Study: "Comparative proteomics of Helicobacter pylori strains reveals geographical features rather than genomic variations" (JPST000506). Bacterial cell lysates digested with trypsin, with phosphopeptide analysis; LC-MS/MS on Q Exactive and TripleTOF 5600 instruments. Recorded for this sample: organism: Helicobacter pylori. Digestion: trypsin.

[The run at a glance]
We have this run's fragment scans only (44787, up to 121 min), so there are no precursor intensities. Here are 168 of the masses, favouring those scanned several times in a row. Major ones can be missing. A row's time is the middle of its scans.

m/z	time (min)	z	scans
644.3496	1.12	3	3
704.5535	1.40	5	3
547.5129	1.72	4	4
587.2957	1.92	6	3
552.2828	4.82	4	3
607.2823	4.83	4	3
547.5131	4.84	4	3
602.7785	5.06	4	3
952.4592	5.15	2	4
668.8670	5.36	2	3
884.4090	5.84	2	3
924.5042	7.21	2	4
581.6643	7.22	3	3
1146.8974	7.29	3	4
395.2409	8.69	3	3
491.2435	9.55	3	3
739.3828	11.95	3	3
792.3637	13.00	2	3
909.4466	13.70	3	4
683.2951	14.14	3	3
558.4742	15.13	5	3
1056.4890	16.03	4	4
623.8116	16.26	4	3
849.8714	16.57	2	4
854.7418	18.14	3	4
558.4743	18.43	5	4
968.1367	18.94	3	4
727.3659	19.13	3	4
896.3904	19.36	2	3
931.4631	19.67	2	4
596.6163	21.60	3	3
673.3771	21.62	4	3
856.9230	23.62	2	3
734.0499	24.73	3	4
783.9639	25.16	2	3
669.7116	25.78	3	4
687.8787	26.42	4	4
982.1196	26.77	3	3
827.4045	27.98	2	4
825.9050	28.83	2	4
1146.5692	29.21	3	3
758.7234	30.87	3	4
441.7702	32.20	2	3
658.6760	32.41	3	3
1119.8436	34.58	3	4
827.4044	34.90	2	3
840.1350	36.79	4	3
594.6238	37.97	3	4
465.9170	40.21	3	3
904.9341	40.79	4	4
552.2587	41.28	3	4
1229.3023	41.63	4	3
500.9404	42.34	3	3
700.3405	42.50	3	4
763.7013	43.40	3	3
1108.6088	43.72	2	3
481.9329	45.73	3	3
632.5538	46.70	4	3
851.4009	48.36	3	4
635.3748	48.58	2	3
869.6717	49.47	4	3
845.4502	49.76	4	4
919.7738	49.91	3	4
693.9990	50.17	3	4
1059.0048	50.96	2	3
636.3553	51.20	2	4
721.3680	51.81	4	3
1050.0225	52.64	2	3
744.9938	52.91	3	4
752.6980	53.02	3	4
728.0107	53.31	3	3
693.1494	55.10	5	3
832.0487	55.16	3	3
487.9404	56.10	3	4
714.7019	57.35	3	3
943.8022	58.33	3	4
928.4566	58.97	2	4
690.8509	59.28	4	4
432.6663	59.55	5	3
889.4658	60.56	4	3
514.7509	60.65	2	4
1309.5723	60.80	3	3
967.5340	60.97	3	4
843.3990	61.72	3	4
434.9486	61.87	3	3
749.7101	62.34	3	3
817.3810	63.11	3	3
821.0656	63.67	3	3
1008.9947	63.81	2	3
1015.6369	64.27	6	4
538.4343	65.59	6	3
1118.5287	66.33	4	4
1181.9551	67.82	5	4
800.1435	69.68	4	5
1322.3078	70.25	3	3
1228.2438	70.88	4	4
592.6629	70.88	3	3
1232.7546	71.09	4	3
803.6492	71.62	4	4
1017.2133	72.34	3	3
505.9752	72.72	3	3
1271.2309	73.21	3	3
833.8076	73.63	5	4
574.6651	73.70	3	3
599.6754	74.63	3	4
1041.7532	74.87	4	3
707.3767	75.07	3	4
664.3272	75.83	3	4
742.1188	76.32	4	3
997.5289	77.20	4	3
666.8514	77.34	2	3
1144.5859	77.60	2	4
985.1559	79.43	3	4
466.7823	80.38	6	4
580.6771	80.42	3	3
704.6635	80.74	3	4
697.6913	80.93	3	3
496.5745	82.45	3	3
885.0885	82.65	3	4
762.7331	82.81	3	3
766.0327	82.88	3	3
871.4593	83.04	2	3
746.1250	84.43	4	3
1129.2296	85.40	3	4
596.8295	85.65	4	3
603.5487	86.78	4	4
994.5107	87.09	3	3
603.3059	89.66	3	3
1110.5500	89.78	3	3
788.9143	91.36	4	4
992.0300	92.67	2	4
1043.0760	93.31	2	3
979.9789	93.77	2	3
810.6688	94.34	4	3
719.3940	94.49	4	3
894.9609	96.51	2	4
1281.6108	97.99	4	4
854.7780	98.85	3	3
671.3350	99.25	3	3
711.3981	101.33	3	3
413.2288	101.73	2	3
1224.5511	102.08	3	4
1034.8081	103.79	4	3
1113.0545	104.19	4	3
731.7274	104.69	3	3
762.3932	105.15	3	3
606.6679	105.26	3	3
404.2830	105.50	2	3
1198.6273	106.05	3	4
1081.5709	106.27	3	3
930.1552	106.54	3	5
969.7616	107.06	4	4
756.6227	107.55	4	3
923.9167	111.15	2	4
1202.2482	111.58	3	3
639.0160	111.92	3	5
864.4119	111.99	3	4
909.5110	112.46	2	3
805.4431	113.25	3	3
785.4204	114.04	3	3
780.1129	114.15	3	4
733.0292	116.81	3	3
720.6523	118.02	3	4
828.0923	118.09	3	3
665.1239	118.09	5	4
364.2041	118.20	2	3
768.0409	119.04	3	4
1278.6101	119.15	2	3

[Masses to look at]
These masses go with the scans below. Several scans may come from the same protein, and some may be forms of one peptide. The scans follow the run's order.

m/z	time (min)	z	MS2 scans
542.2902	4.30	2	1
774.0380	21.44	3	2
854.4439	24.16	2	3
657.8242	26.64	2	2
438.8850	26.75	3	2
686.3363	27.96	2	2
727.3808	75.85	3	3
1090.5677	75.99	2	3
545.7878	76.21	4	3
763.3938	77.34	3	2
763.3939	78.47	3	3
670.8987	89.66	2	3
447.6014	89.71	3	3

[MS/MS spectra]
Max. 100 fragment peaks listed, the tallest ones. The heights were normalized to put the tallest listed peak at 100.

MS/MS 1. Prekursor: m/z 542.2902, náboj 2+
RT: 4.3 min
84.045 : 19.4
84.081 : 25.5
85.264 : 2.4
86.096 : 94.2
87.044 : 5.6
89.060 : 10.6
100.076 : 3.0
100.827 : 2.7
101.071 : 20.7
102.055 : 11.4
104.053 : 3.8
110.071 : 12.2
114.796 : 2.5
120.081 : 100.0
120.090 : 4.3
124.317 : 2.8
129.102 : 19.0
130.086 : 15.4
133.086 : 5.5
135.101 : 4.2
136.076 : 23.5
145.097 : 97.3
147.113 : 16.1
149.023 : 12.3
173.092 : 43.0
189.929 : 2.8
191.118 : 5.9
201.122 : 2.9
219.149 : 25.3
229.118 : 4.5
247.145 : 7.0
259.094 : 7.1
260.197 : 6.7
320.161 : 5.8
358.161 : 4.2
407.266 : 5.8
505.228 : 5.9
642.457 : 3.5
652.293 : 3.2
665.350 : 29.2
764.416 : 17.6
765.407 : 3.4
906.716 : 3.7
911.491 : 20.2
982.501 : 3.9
Fragment ions: y1+ +K = 147.113 | y2+ +L = 260.197 | y3+ +F = 407.266 | y5+ +EE = 665.350 | y6+ +V = 764.416 | y7+ +F = 911.491 | b2+ +TA = 173.092 | b3+ +F = 320.161 | y1-H2O+ = 129.102 | y1-NH3+ = 130.086 | a2+ = 145.097 | internal-VE-CO = 201.122 | internal-FV-CO = 219.149 | internal-VE = 229.118 | internal-FV = 247.145 | internal-EE = 259.094 | internal-VEE = 358.161 | internal-FVEE = 505.228 | Imm-E-H2O = 84.045 | Imm-K-NH3 = 84.081 | Imm-L/I = 86.096 | Imm-E = 102.055 | Imm-F = 120.081
Best match: TAFVEEFLK (confidence 99%)

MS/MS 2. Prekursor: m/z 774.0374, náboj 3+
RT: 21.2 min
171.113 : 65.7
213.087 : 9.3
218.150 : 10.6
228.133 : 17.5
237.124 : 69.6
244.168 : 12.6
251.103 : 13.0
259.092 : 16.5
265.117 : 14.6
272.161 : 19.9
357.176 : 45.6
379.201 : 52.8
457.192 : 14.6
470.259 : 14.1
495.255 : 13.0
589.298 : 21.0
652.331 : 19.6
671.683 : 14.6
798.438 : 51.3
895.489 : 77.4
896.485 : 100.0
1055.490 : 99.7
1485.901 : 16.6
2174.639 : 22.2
Fragment ions: y3+ +TMK = 379.201 | y9+ = 1055.490 | b2+ +GL = 171.113 | b3+ +T = 272.161 | a3+ = 244.168 | internal-GGL = 228.133
Best match: GLTYDC[Carbamidomethyl]GGLSLKPADYMVTMK (confidence 60%); else anything else (confidence 40%)

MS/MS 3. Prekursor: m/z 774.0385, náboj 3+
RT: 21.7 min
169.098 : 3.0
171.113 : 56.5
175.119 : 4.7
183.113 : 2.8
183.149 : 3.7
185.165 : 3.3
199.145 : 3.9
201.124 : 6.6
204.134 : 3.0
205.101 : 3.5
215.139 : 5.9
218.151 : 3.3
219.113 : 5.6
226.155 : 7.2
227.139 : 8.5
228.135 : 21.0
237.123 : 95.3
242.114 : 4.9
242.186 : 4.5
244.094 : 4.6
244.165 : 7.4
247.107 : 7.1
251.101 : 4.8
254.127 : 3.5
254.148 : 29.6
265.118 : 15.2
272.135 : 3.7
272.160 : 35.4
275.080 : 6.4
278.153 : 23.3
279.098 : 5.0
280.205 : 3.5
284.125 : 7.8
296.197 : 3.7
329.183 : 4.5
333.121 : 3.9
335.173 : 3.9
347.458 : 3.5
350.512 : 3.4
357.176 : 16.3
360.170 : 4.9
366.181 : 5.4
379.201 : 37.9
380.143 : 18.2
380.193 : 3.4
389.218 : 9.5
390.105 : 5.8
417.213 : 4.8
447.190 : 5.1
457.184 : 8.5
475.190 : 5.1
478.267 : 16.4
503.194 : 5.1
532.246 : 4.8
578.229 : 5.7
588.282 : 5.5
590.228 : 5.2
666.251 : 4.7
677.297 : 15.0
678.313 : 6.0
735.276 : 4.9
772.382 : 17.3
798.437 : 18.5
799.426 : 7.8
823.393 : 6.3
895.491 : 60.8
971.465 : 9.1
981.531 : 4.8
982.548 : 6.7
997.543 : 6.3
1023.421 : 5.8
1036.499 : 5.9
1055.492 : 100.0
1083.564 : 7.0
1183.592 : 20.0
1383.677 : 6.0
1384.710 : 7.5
Fragment ions: y2+ +MK = 278.153 | y3+ +T = 379.201 | y4+ +V = 478.267 | y6+ +YM = 772.382 | y9+ +PAD = 1055.492 | y10+ +K = 1183.592 | y12+ +SL = 1383.677 | b2+ +GL = 171.113 | b3+ +T = 272.160 | b18++ = 971.465 | b3-H2O+ = 254.148 | b4-H2O+ = 417.213 | b5-H2O+ = 532.246 | a3+ = 244.165 | internal-PA = 169.098 | internal-LS-H2O = 183.113 | internal-LS = 201.124 | internal-LT = 215.139 | internal-KP = 226.155 | internal-GGL = 228.135 | internal-TY-CO = 237.123 | internal-LK = 242.186 | internal-TY-H2O = 247.107 | internal-YD-CO = 251.101 | internal-TY = 265.118 | internal-C[Carbamidomethyl]GG = 275.080 | internal-YD = 279.098 | internal-PAD = 284.125 | internal-TYD = 380.143 | internal-DC[Carbamidomethyl]GG = 390.105 | internal-PADY = 447.190 | internal-PADYM = 578.229 | internal-PADYMV = 677.297
Best match: GLTYDC[Carbamidomethyl]GGLSLKPADYMVTMK (confidence 90%)

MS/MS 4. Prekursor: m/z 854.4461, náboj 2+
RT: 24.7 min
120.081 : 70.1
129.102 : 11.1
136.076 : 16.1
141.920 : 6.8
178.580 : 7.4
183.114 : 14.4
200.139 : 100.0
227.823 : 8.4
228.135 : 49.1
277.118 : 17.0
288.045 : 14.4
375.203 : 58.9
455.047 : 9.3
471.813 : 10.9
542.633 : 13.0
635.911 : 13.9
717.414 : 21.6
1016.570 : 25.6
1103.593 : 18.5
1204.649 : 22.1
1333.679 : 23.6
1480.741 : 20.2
Fragment ions: y7+ = 717.414 | y10+ +GLE = 1016.570 | y11+ +S = 1103.593 | y12+ +T = 1204.649 | y13+ +E = 1333.679 | y14+ +F = 1480.741 | b2+ +NL = 228.135 | b3+ +F = 375.203 | y1-H2O+ = 129.102 | a2+ = 200.139 | internal-FE = 277.118 | Imm-F = 120.081
Best match: NLFETSGLESGELLAK (confidence 90%)

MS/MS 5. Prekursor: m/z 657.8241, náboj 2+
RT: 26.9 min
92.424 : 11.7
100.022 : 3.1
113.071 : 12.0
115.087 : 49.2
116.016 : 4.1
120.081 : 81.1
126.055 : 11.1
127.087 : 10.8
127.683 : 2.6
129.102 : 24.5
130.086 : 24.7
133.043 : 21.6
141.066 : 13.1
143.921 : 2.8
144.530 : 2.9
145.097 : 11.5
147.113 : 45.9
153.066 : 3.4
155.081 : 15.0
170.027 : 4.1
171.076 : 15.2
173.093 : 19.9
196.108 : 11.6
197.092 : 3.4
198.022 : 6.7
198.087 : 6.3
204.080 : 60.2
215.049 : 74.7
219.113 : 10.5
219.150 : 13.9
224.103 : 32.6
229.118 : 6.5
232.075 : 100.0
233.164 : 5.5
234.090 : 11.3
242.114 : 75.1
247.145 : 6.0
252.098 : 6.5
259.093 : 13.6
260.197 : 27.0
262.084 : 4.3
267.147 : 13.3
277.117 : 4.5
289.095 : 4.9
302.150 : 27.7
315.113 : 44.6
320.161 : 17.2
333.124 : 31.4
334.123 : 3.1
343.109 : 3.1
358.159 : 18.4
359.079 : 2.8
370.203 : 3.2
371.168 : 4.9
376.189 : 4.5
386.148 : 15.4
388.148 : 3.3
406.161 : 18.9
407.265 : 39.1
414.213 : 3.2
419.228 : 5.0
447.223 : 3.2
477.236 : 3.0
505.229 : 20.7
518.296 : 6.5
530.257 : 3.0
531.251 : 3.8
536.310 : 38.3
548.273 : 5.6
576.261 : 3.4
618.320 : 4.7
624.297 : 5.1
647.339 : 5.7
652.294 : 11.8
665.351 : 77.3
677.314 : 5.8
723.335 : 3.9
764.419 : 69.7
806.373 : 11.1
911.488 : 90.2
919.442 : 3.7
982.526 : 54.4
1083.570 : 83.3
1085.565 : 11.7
Against scan 1, this peptide measures about 231.07 Da heavier. Recurring here: that scan's y1+, y2+, y3+, y5+, y6+ and y7+.
Fragment ions: y1+ +K = 147.113 | y2+ +L = 260.197 | y3+ +F = 407.265 | y4+ +E = 536.310 | y5+ +E = 665.351 | y6+ +V = 764.419 | y7+ +F = 911.488 | y8+ +A = 982.526 | y9+ +T = 1083.570 | b2+ +AC[Carbamidomethyl] = 232.075 | b3+ +T = 333.124 | y1-H2O+ = 129.102 | y1-NH3+ = 130.086 | y4-H2O+ = 518.296 | y5-H2O+ = 647.339 | b3-H2O+ = 315.113 | b4-H2O+ = 386.148 | a2+ = 204.080 | internal-TA-CO = 145.097 | internal-TA-H2O = 155.081 | internal-TA = 173.093 | internal-AF = 219.113 | internal-FV-CO = 219.150 | internal-VE = 229.118 | internal-C[Carbamidomethyl]T-CO = 234.090 | internal-FV = 247.145 | internal-EE = 259.093 | internal-C[Carbamidomethyl]T = 262.084 | internal-EF = 277.117 | internal-TAF-H2O = 302.150 | internal-TAF = 320.161 | internal-VEE = 358.159 | internal-FVE = 376.189 | internal-EEF-H2O = 388.148 | internal-EEF = 406.161 | internal-TAFV = 419.228 | internal-AFVE = 447.223 | internal-FVEE = 505.229 | Imm-F = 120.081 | Imm-C(cam) = 133.043
Best match: AC[Carbamidomethyl]TAFVEEFLK (confidence 99%)

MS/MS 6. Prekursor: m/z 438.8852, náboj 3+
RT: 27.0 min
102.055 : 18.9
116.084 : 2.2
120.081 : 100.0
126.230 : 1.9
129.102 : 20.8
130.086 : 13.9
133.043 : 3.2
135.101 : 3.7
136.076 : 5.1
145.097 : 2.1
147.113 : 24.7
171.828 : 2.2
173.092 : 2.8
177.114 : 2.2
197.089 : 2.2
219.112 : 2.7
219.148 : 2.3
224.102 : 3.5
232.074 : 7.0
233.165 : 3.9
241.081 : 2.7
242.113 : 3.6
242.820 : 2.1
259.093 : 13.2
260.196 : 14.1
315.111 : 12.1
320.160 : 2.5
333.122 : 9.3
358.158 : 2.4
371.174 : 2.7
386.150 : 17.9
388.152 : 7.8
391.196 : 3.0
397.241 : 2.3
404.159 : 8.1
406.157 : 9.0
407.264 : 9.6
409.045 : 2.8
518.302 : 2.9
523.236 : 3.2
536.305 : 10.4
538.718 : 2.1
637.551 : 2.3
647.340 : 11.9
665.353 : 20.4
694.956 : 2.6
Same neutral mass as scan 5, in a different charge state and at about the same time. Shared peaks include that scan's b2+, b3+, y1+, y2+, y3+, y4+ and y5+.
Fragment ions: y1+ +K = 147.113 | y2+ +L = 260.196 | y3+ +F = 407.264 | y4+ +E = 536.305 | y5+ +E = 665.353 | b2+ +AC[Carbamidomethyl] = 232.074 | b3+ +T = 333.122 | b4+ +A = 404.159 | y1-H2O+ = 129.102 | y1-NH3+ = 130.086 | y4-H2O+ = 518.302 | y5-H2O+ = 647.340 | b3-H2O+ = 315.111 | b4-H2O+ = 386.150 | internal-TA-CO = 145.097 | internal-TA = 173.092 | internal-AF = 219.112 | internal-EE-H2O = 241.081 | internal-EE = 259.093 | internal-TAF = 320.160 | internal-VEE = 358.158 | internal-EEF-H2O = 388.152 | internal-EEF = 406.157 | Imm-E = 102.055 | Imm-F = 120.081 | Imm-C(cam) = 133.043
Best match: AC[Carbamidomethyl]TAFVEEFLK (confidence 99%)

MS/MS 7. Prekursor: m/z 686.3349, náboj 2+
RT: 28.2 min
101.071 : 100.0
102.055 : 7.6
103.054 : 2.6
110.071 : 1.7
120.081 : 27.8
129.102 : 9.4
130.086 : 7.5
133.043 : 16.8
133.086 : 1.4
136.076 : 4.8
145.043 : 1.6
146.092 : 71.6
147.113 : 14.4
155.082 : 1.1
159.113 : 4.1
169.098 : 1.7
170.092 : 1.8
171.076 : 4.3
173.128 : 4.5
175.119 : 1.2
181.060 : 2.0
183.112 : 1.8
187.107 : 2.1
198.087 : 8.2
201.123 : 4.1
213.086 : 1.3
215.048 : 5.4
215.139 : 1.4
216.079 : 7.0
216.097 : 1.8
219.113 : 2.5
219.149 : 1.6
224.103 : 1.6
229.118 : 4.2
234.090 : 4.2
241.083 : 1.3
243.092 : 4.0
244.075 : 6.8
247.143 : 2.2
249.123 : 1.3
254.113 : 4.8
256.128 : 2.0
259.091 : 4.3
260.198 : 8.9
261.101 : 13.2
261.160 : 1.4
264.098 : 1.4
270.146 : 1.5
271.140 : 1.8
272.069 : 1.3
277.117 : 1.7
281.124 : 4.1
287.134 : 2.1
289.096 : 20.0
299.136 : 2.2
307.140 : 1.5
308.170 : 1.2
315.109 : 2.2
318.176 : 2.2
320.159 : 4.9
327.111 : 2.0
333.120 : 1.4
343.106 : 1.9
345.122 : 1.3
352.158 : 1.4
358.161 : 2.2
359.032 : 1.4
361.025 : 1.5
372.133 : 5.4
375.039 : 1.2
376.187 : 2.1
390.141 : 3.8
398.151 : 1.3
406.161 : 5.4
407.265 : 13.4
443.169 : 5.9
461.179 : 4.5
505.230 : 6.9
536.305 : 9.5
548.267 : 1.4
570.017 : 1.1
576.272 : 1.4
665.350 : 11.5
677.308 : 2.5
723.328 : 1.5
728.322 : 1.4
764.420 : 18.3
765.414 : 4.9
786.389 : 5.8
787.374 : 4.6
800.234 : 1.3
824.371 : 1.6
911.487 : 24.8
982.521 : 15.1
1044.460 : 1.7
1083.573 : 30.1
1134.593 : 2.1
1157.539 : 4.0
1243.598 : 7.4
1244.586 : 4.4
Relative to scan 6, the neutral mass is about 57.02 Da heavier. Shared peaks include scan 6's y1+, y2+, y3+, y4+ and y5+. Moved by the same mass: that scan's b2+ to 289.096, b3+ to 390.141, b4+ to 461.179.
Fragment ions: y1+ +K = 147.113 | y2+ +L = 260.198 | y3+ +F = 407.265 | y4+ +E = 536.305 | y5+ +E = 665.350 | y6+ +V = 764.420 | y7+ +F = 911.487 | y8+ +A = 982.521 | y9+ +T = 1083.573 | y10+ +C[Carbamidomethyl] = 1243.598 | b2+ +[Carbamidomethyl]-AC[Carbamidomethyl] = 289.096 | b3+ +T = 390.141 | b4+ +A = 461.179 | y1-H2O+ = 129.102 | y1-NH3+ = 130.086 | b3-H2O+ = 372.133 | b4-H2O+ = 443.169 | a1+ = 101.071 | a2+ = 261.101 | internal-VE-CO = 201.123 | internal-AF = 219.113 | internal-FV-CO = 219.149 | internal-VE = 229.118 | internal-EE-H2O = 241.083 | internal-FV = 247.143 | internal-EF-CO = 249.123 | internal-EE = 259.091 | internal-FL = 261.160 | internal-EF = 277.117 | internal-C[Carbamidomethyl]TA-H2O = 315.109 | internal-TAF = 320.159 | internal-C[Carbamidomethyl]TA = 333.120 | internal-VEE = 358.161 | internal-FVE = 376.187 | internal-EEF = 406.161 | internal-FVEE = 505.230 | Imm-E = 102.055 | Imm-F = 120.081 | Imm-C(cam) = 133.043
Best match: [Carbamidomethyl]-AC[Carbamidomethyl]TAFVEEFLK (confidence 85%); else anything else (confidence 15%)

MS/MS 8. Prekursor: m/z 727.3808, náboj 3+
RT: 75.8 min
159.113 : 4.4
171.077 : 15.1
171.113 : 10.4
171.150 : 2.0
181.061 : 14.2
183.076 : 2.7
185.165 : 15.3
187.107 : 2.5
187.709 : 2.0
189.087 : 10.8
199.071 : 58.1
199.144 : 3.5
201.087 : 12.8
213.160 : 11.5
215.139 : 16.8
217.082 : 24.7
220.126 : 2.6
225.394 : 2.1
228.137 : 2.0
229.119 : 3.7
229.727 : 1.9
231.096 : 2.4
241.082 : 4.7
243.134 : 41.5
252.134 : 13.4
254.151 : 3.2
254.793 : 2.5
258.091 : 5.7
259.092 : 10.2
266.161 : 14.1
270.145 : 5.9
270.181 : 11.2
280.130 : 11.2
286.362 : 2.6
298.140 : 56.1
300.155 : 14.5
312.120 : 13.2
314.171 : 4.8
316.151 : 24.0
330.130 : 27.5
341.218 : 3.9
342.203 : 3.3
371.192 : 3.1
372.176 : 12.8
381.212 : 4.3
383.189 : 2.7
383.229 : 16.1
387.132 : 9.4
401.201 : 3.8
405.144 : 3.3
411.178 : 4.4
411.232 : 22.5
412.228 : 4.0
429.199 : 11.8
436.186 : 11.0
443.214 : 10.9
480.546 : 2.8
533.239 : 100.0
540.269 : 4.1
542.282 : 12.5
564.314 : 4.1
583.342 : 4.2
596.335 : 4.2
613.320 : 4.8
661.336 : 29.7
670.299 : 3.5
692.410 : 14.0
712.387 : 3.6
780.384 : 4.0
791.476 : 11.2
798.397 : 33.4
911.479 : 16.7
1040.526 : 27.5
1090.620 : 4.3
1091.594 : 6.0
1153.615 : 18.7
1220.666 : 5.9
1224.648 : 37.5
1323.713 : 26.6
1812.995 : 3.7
Fragment ions: y3+ +C[Carbamidomethyl]EK = 436.186 | y4+ +P = 533.239 | y5+ +K = 661.336 | y6+ +H = 798.397 | y7+ +L = 911.479 | y8+ +E = 1040.526 | y9+ +L = 1153.615 | y10+ +A = 1224.648 | y11+ +V = 1323.713 | b2+ +ES = 217.082 | b3+ +V = 316.151 | y6-H2O+ = 780.384 | b2-H2O+ = 199.071 | b3-H2O+ = 298.140 | b4-H2O+ = 411.232 | b5-H2O+ = 540.269 | a2+ = 189.087 | internal-SV-CO = 159.113 | internal-AV = 171.113 | internal-VV-CO = 171.150 | internal-EA-H2O = 183.076 | internal-VL-CO = 185.165 | internal-SV = 187.107 | internal-VV = 199.144 | internal-EA = 201.087 | internal-VL = 213.160 | internal-LE-CO = 215.139 | internal-EE-CO = 231.096 | internal-EE-H2O = 241.082 | internal-LE = 243.134 | internal-PC[Carbamidomethyl] = 258.091 | internal-EE = 259.092 | internal-HK = 266.161 | internal-AVV = 270.181 | internal-EAV = 300.155 | internal-EEA-H2O = 312.120 | internal-ALE = 314.171 | internal-EEA = 330.130 | internal-AVVA = 341.218 | internal-VLE = 342.203 | internal-LEE = 372.176 | internal-PC[Carbamidomethyl]E = 387.132 | internal-EEAV = 429.199 | internal-LEEA = 443.214
Best match: ESVLEEAVVALELHKPC[Carbamidomethyl]EK (confidence 99%)

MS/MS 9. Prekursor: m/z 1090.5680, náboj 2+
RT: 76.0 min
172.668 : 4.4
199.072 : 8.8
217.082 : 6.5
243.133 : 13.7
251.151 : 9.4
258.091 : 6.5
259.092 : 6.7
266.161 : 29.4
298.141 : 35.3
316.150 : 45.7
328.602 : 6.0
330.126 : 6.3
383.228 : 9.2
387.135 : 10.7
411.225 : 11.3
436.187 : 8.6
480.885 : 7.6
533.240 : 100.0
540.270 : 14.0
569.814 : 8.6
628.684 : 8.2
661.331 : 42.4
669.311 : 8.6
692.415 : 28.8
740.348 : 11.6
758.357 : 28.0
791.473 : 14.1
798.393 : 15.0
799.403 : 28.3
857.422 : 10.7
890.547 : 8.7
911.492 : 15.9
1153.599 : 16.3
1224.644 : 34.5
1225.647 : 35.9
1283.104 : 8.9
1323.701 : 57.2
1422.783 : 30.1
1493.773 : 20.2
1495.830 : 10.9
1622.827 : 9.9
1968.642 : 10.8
Same neutral mass as scan 8, at another charge and at about the same time. The peaks in common include that scan's y3+, y4+, y5+, y6+, y7+, y9+, y10+ and y11+.
Fragment ions: y3+ +C[Carbamidomethyl]EK = 436.187 | y4+ +P = 533.240 | y5+ +K = 661.331 | y6+ +H = 798.393 | y7+ +L = 911.492 | y9+ +LE = 1153.599 | y10+ +A = 1224.644 | y11+ +V = 1323.701 | y12+ +V = 1422.783 | y14+ +EA = 1622.827 | b2+ +ES = 217.082 | b3+ +V = 316.150 | b7+ = 758.357 | b8+ +V = 857.422 | b2-H2O+ = 199.072 | b3-H2O+ = 298.141 | b4-H2O+ = 411.225 | b5-H2O+ = 540.270 | b6-H2O+ = 669.311 | b7-H2O+ = 740.348 | internal-LE = 243.133 | internal-LH = 251.151 | internal-PC[Carbamidomethyl] = 258.091 | internal-EE = 259.092 | internal-HK = 266.161 | internal-PC[Carbamidomethyl]E = 387.135 | y10+ iso1 = 1225.647
Best match: ESVLEEAVVALELHKPC[Carbamidomethyl]EK (confidence 99%)

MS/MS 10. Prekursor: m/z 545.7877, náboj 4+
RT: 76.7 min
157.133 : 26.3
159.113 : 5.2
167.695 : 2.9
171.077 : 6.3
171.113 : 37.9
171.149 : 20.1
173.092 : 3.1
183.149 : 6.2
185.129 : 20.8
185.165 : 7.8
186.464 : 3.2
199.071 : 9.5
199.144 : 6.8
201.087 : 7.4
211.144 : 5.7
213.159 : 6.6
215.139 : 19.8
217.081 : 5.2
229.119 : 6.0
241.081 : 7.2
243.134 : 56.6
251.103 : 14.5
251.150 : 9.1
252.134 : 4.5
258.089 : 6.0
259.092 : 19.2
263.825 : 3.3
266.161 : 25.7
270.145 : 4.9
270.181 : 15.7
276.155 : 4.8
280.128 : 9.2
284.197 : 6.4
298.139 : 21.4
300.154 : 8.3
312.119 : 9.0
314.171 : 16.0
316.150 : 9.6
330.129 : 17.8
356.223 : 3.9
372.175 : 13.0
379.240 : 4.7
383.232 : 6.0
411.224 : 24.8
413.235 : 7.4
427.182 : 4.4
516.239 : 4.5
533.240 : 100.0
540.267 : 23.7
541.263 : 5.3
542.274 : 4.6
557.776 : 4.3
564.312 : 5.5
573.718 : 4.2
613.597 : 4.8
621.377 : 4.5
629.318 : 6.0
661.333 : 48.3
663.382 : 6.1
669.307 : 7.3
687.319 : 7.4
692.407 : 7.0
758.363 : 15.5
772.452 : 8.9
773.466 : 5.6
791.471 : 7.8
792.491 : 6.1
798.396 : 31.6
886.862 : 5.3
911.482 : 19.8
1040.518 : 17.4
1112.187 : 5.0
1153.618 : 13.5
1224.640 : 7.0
The same neutral mass as scan 9, in a different charge state. Shared peaks include scan 9's b3+, b7+, y4+, y5+, y6+, y7+, y9+ and y10+.
Fragment ions: y2+ +EK = 276.155 | y4+ +PC[Carbamidomethyl] = 533.240 | y5+ +K = 661.333 | y6+ +H = 798.396 | y7+ +L = 911.482 | y8+ +E = 1040.518 | y9+ +L = 1153.618 | y10+ +A = 1224.640 | b2+ +ES = 217.081 | b3+ +V = 316.150 | b6+ +LEE = 687.319 | b7+ +A = 758.363 | b2-H2O+ = 199.071 | b3-H2O+ = 298.139 | b4-H2O+ = 411.224 | b5-H2O+ = 540.267 | b6-H2O+ = 669.307 | internal-AVV = 270.181 | internal-VAL = 284.197 | internal-EAV = 300.154 | internal-EEA-H2O = 312.119 | internal-ALE = 314.171 | internal-EEA = 330.129 | internal-LEE = 372.175
Best match: ESVLEEAVVALELHKPC[Carbamidomethyl]EK (confidence 99%)

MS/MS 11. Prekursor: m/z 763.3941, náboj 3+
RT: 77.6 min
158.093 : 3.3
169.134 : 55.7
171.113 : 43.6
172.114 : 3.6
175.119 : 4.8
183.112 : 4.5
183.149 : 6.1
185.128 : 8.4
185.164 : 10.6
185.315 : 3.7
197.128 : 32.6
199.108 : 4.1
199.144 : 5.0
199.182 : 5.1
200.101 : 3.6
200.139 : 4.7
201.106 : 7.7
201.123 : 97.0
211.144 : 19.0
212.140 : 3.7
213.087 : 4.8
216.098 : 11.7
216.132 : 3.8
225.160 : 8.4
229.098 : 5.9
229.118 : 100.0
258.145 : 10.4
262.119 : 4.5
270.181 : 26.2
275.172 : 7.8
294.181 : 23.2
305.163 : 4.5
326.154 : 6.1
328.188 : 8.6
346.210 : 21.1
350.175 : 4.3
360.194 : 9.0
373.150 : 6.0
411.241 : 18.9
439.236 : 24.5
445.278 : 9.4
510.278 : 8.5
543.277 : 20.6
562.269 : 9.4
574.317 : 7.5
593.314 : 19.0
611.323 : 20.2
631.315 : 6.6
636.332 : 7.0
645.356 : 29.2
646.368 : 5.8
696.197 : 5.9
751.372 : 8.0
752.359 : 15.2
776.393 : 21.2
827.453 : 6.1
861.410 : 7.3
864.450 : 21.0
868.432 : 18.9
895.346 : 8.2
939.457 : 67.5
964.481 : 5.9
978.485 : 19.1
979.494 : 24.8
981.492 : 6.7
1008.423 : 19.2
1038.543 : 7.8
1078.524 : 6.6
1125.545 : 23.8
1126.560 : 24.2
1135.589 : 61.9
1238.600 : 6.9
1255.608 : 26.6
Fragment ions: y2+ +QK = 275.172 | y3+ +A = 346.210 | y4+ +V = 445.278 | y5+ +E = 574.317 | y6+ +A = 645.356 | y7+ +M = 776.393 | y8+ +Y = 939.457 | y9+ +V = 1038.543 | y10+ +P = 1135.589 | b2+ +DL = 229.118 | b3+ +V = 328.188 | b5+ +NT = 543.277 | b8+ +PPM = 868.432 | b9+ +I = 981.492 | y2-NH3+ = 258.145 | y16-H2O++ = 864.450 | b9-NH3+ = 964.481 | a2+ = 201.123 | internal-PV-CO = 169.134 | internal-VA = 171.113 | internal-IA = 185.128 | internal-PV = 197.128 | internal-TP = 199.108 | internal-AQ = 200.101 | internal-NT = 216.098 | internal-PPM = 326.154 | internal-PVY = 360.194 | internal-PPMI = 439.236 | internal-PPMIA = 510.278 | internal-PVYMA = 562.269 | internal-PPMIAT = 611.323 | internal-VA iso1 = 172.114
Best match: DLVNTPPMIATPVYMAEVAQK (confidence 99%)

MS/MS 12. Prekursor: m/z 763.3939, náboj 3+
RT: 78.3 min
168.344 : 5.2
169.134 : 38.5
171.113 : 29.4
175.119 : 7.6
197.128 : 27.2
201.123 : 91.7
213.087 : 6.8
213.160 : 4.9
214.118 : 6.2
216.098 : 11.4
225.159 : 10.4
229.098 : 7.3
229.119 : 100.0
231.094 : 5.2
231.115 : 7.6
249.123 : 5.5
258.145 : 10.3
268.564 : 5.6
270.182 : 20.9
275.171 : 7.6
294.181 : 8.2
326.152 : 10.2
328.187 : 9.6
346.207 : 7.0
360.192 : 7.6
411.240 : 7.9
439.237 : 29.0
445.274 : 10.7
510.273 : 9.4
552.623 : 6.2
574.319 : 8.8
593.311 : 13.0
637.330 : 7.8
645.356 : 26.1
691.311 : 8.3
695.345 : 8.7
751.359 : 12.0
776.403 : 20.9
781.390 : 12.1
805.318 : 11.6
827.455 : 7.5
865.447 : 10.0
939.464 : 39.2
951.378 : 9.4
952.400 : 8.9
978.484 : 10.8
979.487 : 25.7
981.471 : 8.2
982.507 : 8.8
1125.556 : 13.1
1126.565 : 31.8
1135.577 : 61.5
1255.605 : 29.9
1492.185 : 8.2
The same precursor as scan 11. Shared peaks include that scan's y2+, y3+, y4+, y5+, y6+, y7+, y8+ and y10+.
Fragment ions: y2+ +QK = 275.171 | y3+ +A = 346.207 | y4+ +V = 445.274 | y5+ +E = 574.319 | y6+ +A = 645.356 | y7+ +M = 776.403 | y8+ +Y = 939.464 | y10+ +PV = 1135.577 | b2+ +DL = 229.119 | b3+ +V = 328.187 | y2-NH3+ = 258.145 | a2+ = 201.123 | internal-PV-CO = 169.134 | internal-PV = 197.128 | internal-LV = 213.160 | internal-VN = 214.118 | internal-NT = 216.098 | internal-PM = 229.098 | internal-PPM = 326.152 | internal-PVY = 360.192 | internal-PPMI = 439.237 | internal-PPMIA = 510.273 | internal-PVYMAE = 691.311
Best match: DLVNTPPMIATPVYMAEVAQK (confidence 99%)
Likely interfering peptide: GLVEFNLDDNLFK, charge 2, m/z 762.39; its peaks: b2+ = 171.113 | b3+ = 270.182 | y2+ = 294.181 | y6+ = 751.359 | y8+ = 978.484 | y9+ = 1125.556

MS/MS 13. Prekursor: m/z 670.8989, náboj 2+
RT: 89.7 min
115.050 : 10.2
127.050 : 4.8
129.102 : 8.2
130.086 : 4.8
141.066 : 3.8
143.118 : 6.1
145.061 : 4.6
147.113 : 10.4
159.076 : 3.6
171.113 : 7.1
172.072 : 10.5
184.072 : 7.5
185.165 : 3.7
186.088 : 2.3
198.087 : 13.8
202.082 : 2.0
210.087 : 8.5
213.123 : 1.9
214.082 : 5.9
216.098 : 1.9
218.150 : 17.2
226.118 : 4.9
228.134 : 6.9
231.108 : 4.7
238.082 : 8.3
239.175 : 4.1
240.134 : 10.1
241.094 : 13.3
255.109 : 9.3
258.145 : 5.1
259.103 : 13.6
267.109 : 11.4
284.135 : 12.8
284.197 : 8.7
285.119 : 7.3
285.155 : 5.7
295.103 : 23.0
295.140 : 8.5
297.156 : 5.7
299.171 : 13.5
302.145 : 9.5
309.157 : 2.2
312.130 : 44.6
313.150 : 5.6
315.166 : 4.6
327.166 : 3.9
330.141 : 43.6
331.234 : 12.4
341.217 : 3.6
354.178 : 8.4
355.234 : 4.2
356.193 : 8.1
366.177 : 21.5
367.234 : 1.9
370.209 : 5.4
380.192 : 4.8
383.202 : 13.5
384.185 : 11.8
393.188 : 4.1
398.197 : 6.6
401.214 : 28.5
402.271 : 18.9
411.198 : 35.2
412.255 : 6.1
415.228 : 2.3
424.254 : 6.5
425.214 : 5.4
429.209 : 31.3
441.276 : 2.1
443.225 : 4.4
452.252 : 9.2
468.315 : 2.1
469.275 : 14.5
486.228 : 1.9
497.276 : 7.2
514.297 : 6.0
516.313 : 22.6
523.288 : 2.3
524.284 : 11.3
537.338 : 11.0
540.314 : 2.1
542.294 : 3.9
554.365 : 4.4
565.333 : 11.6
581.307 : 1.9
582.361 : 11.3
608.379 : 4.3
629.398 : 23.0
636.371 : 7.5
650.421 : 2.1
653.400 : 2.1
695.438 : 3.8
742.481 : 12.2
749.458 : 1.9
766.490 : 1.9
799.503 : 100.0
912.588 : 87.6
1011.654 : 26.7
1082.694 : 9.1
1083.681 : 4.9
Fragment ions: y1+ +K = 147.113 | y2+ +A = 218.150 | y3+ +L = 331.234 | y4+ +A = 402.271 | y5+ +N = 516.313 | y6+ +L = 629.398 | y7+ +L = 742.481 | y8+ +G = 799.503 | y9+ +I = 912.588 | y10+ +V = 1011.654 | y11+ +A = 1082.694 | b2+ +GG = 115.050 | b3+ +G = 172.072 | b4+ +S = 259.103 | b5+ +A = 330.141 | b6+ +V = 429.209 | b7+ +I = 542.294 | y1-H2O+ = 129.102 | y1-NH3+ = 130.086 | b4-H2O+ = 241.094 | b5-H2O+ = 312.130 | b6-H2O+ = 411.198 | b7-H2O+ = 524.284 | b8-H2O+ = 581.307 | a4+ = 231.108 | a5+ = 302.145 | a6+ = 401.214 | a7+ = 514.297 | internal-GS-H2O = 127.050 | internal-SA-H2O = 141.066 | internal-AV-CO = 143.118 | internal-GS = 145.061 | internal-SA = 159.076 | internal-AV = 171.113 | internal-GGS-H2O = 184.072 | internal-NA = 186.088 | internal-GSA-H2O = 198.087 | internal-GGS = 202.082 | internal-GSA = 216.098 | internal-LN = 228.134 | internal-SAV-H2O = 240.134 | internal-SAV = 258.145 | internal-AVI = 284.197 | internal-LNA = 299.171 | internal-GSAV = 315.166 | internal-LLN = 341.217 | internal-NALA = 370.209 | internal-LLNA = 412.255
Best match: GGGSAVIGLLNALAK (confidence 99%)

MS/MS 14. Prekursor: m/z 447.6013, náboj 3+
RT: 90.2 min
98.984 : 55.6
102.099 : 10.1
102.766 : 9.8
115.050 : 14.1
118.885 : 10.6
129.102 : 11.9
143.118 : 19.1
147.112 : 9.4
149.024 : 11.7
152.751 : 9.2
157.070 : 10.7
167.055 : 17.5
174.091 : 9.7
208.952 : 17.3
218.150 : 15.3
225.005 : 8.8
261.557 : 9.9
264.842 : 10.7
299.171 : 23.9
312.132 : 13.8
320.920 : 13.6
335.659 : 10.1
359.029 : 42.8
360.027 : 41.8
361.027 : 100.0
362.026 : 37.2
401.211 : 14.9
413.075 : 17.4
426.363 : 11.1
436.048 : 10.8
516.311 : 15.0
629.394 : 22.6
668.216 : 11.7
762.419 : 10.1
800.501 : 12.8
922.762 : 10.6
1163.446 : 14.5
The same neutral mass as scan 13, at another charge. Recurring here: that scan's b2+, y1+, y2+, y5+ and y6+.
Fragment ions: y1+ +K = 147.112 | y2+ +A = 218.150 | y5+ +NAL = 516.311 | y6+ +L = 629.394 | b2+ +GG = 115.050 | y1-H2O+ = 129.102 | b5-H2O+ = 312.132
Best match: GGGSAVIGLLNALAK (confidence 90%)

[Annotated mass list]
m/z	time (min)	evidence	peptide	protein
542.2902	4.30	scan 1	TAFVEEFLK	a variant or close relative of pepA
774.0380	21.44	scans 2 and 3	GLTYDC[Carbamidomethyl]GGLSLKPADYMVTMK	pepA
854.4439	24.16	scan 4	NLFETSGLESGELLAK	pepA
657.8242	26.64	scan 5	AC[Carbamidomethyl]TAFVEEFLK	a variant or close relative of pepA
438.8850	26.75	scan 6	AC[Carbamidomethyl]TAFVEEFLK	a variant or close relative of pepA
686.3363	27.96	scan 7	[Carbamidomethyl]-AC[Carbamidomethyl]TAFVEEFLK	a variant or close relative of pepA
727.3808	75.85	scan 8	ESVLEEAVVALELHKPC[Carbamidomethyl]EK	a variant or close relative of pepA
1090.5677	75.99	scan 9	ESVLEEAVVALELHKPC[Carbamidomethyl]EK	a variant or close relative of pepA
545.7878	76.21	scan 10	ESVLEEAVVALELHKPC[Carbamidomethyl]EK	a variant or close relative of pepA
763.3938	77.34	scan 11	DLVNTPPMIATPVYMAEVAQK	a variant or close relative of pepA
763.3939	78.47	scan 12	DLVNTPPMIATPVYMAEVAQK	a variant or close relative of pepA
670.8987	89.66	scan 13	GGGSAVIGLLNALAK	pepA
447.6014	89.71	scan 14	GGGSAVIGLLNALAK	pepA

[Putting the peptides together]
- Scans 1, 3, 4, 5, 6, 7, 8, 9, 10, 11, 12, 13 and 14: 7 peptides of Cytosol aminopeptidase (pepA, O25294) or of its close relatives. Scan 2 may belong here too.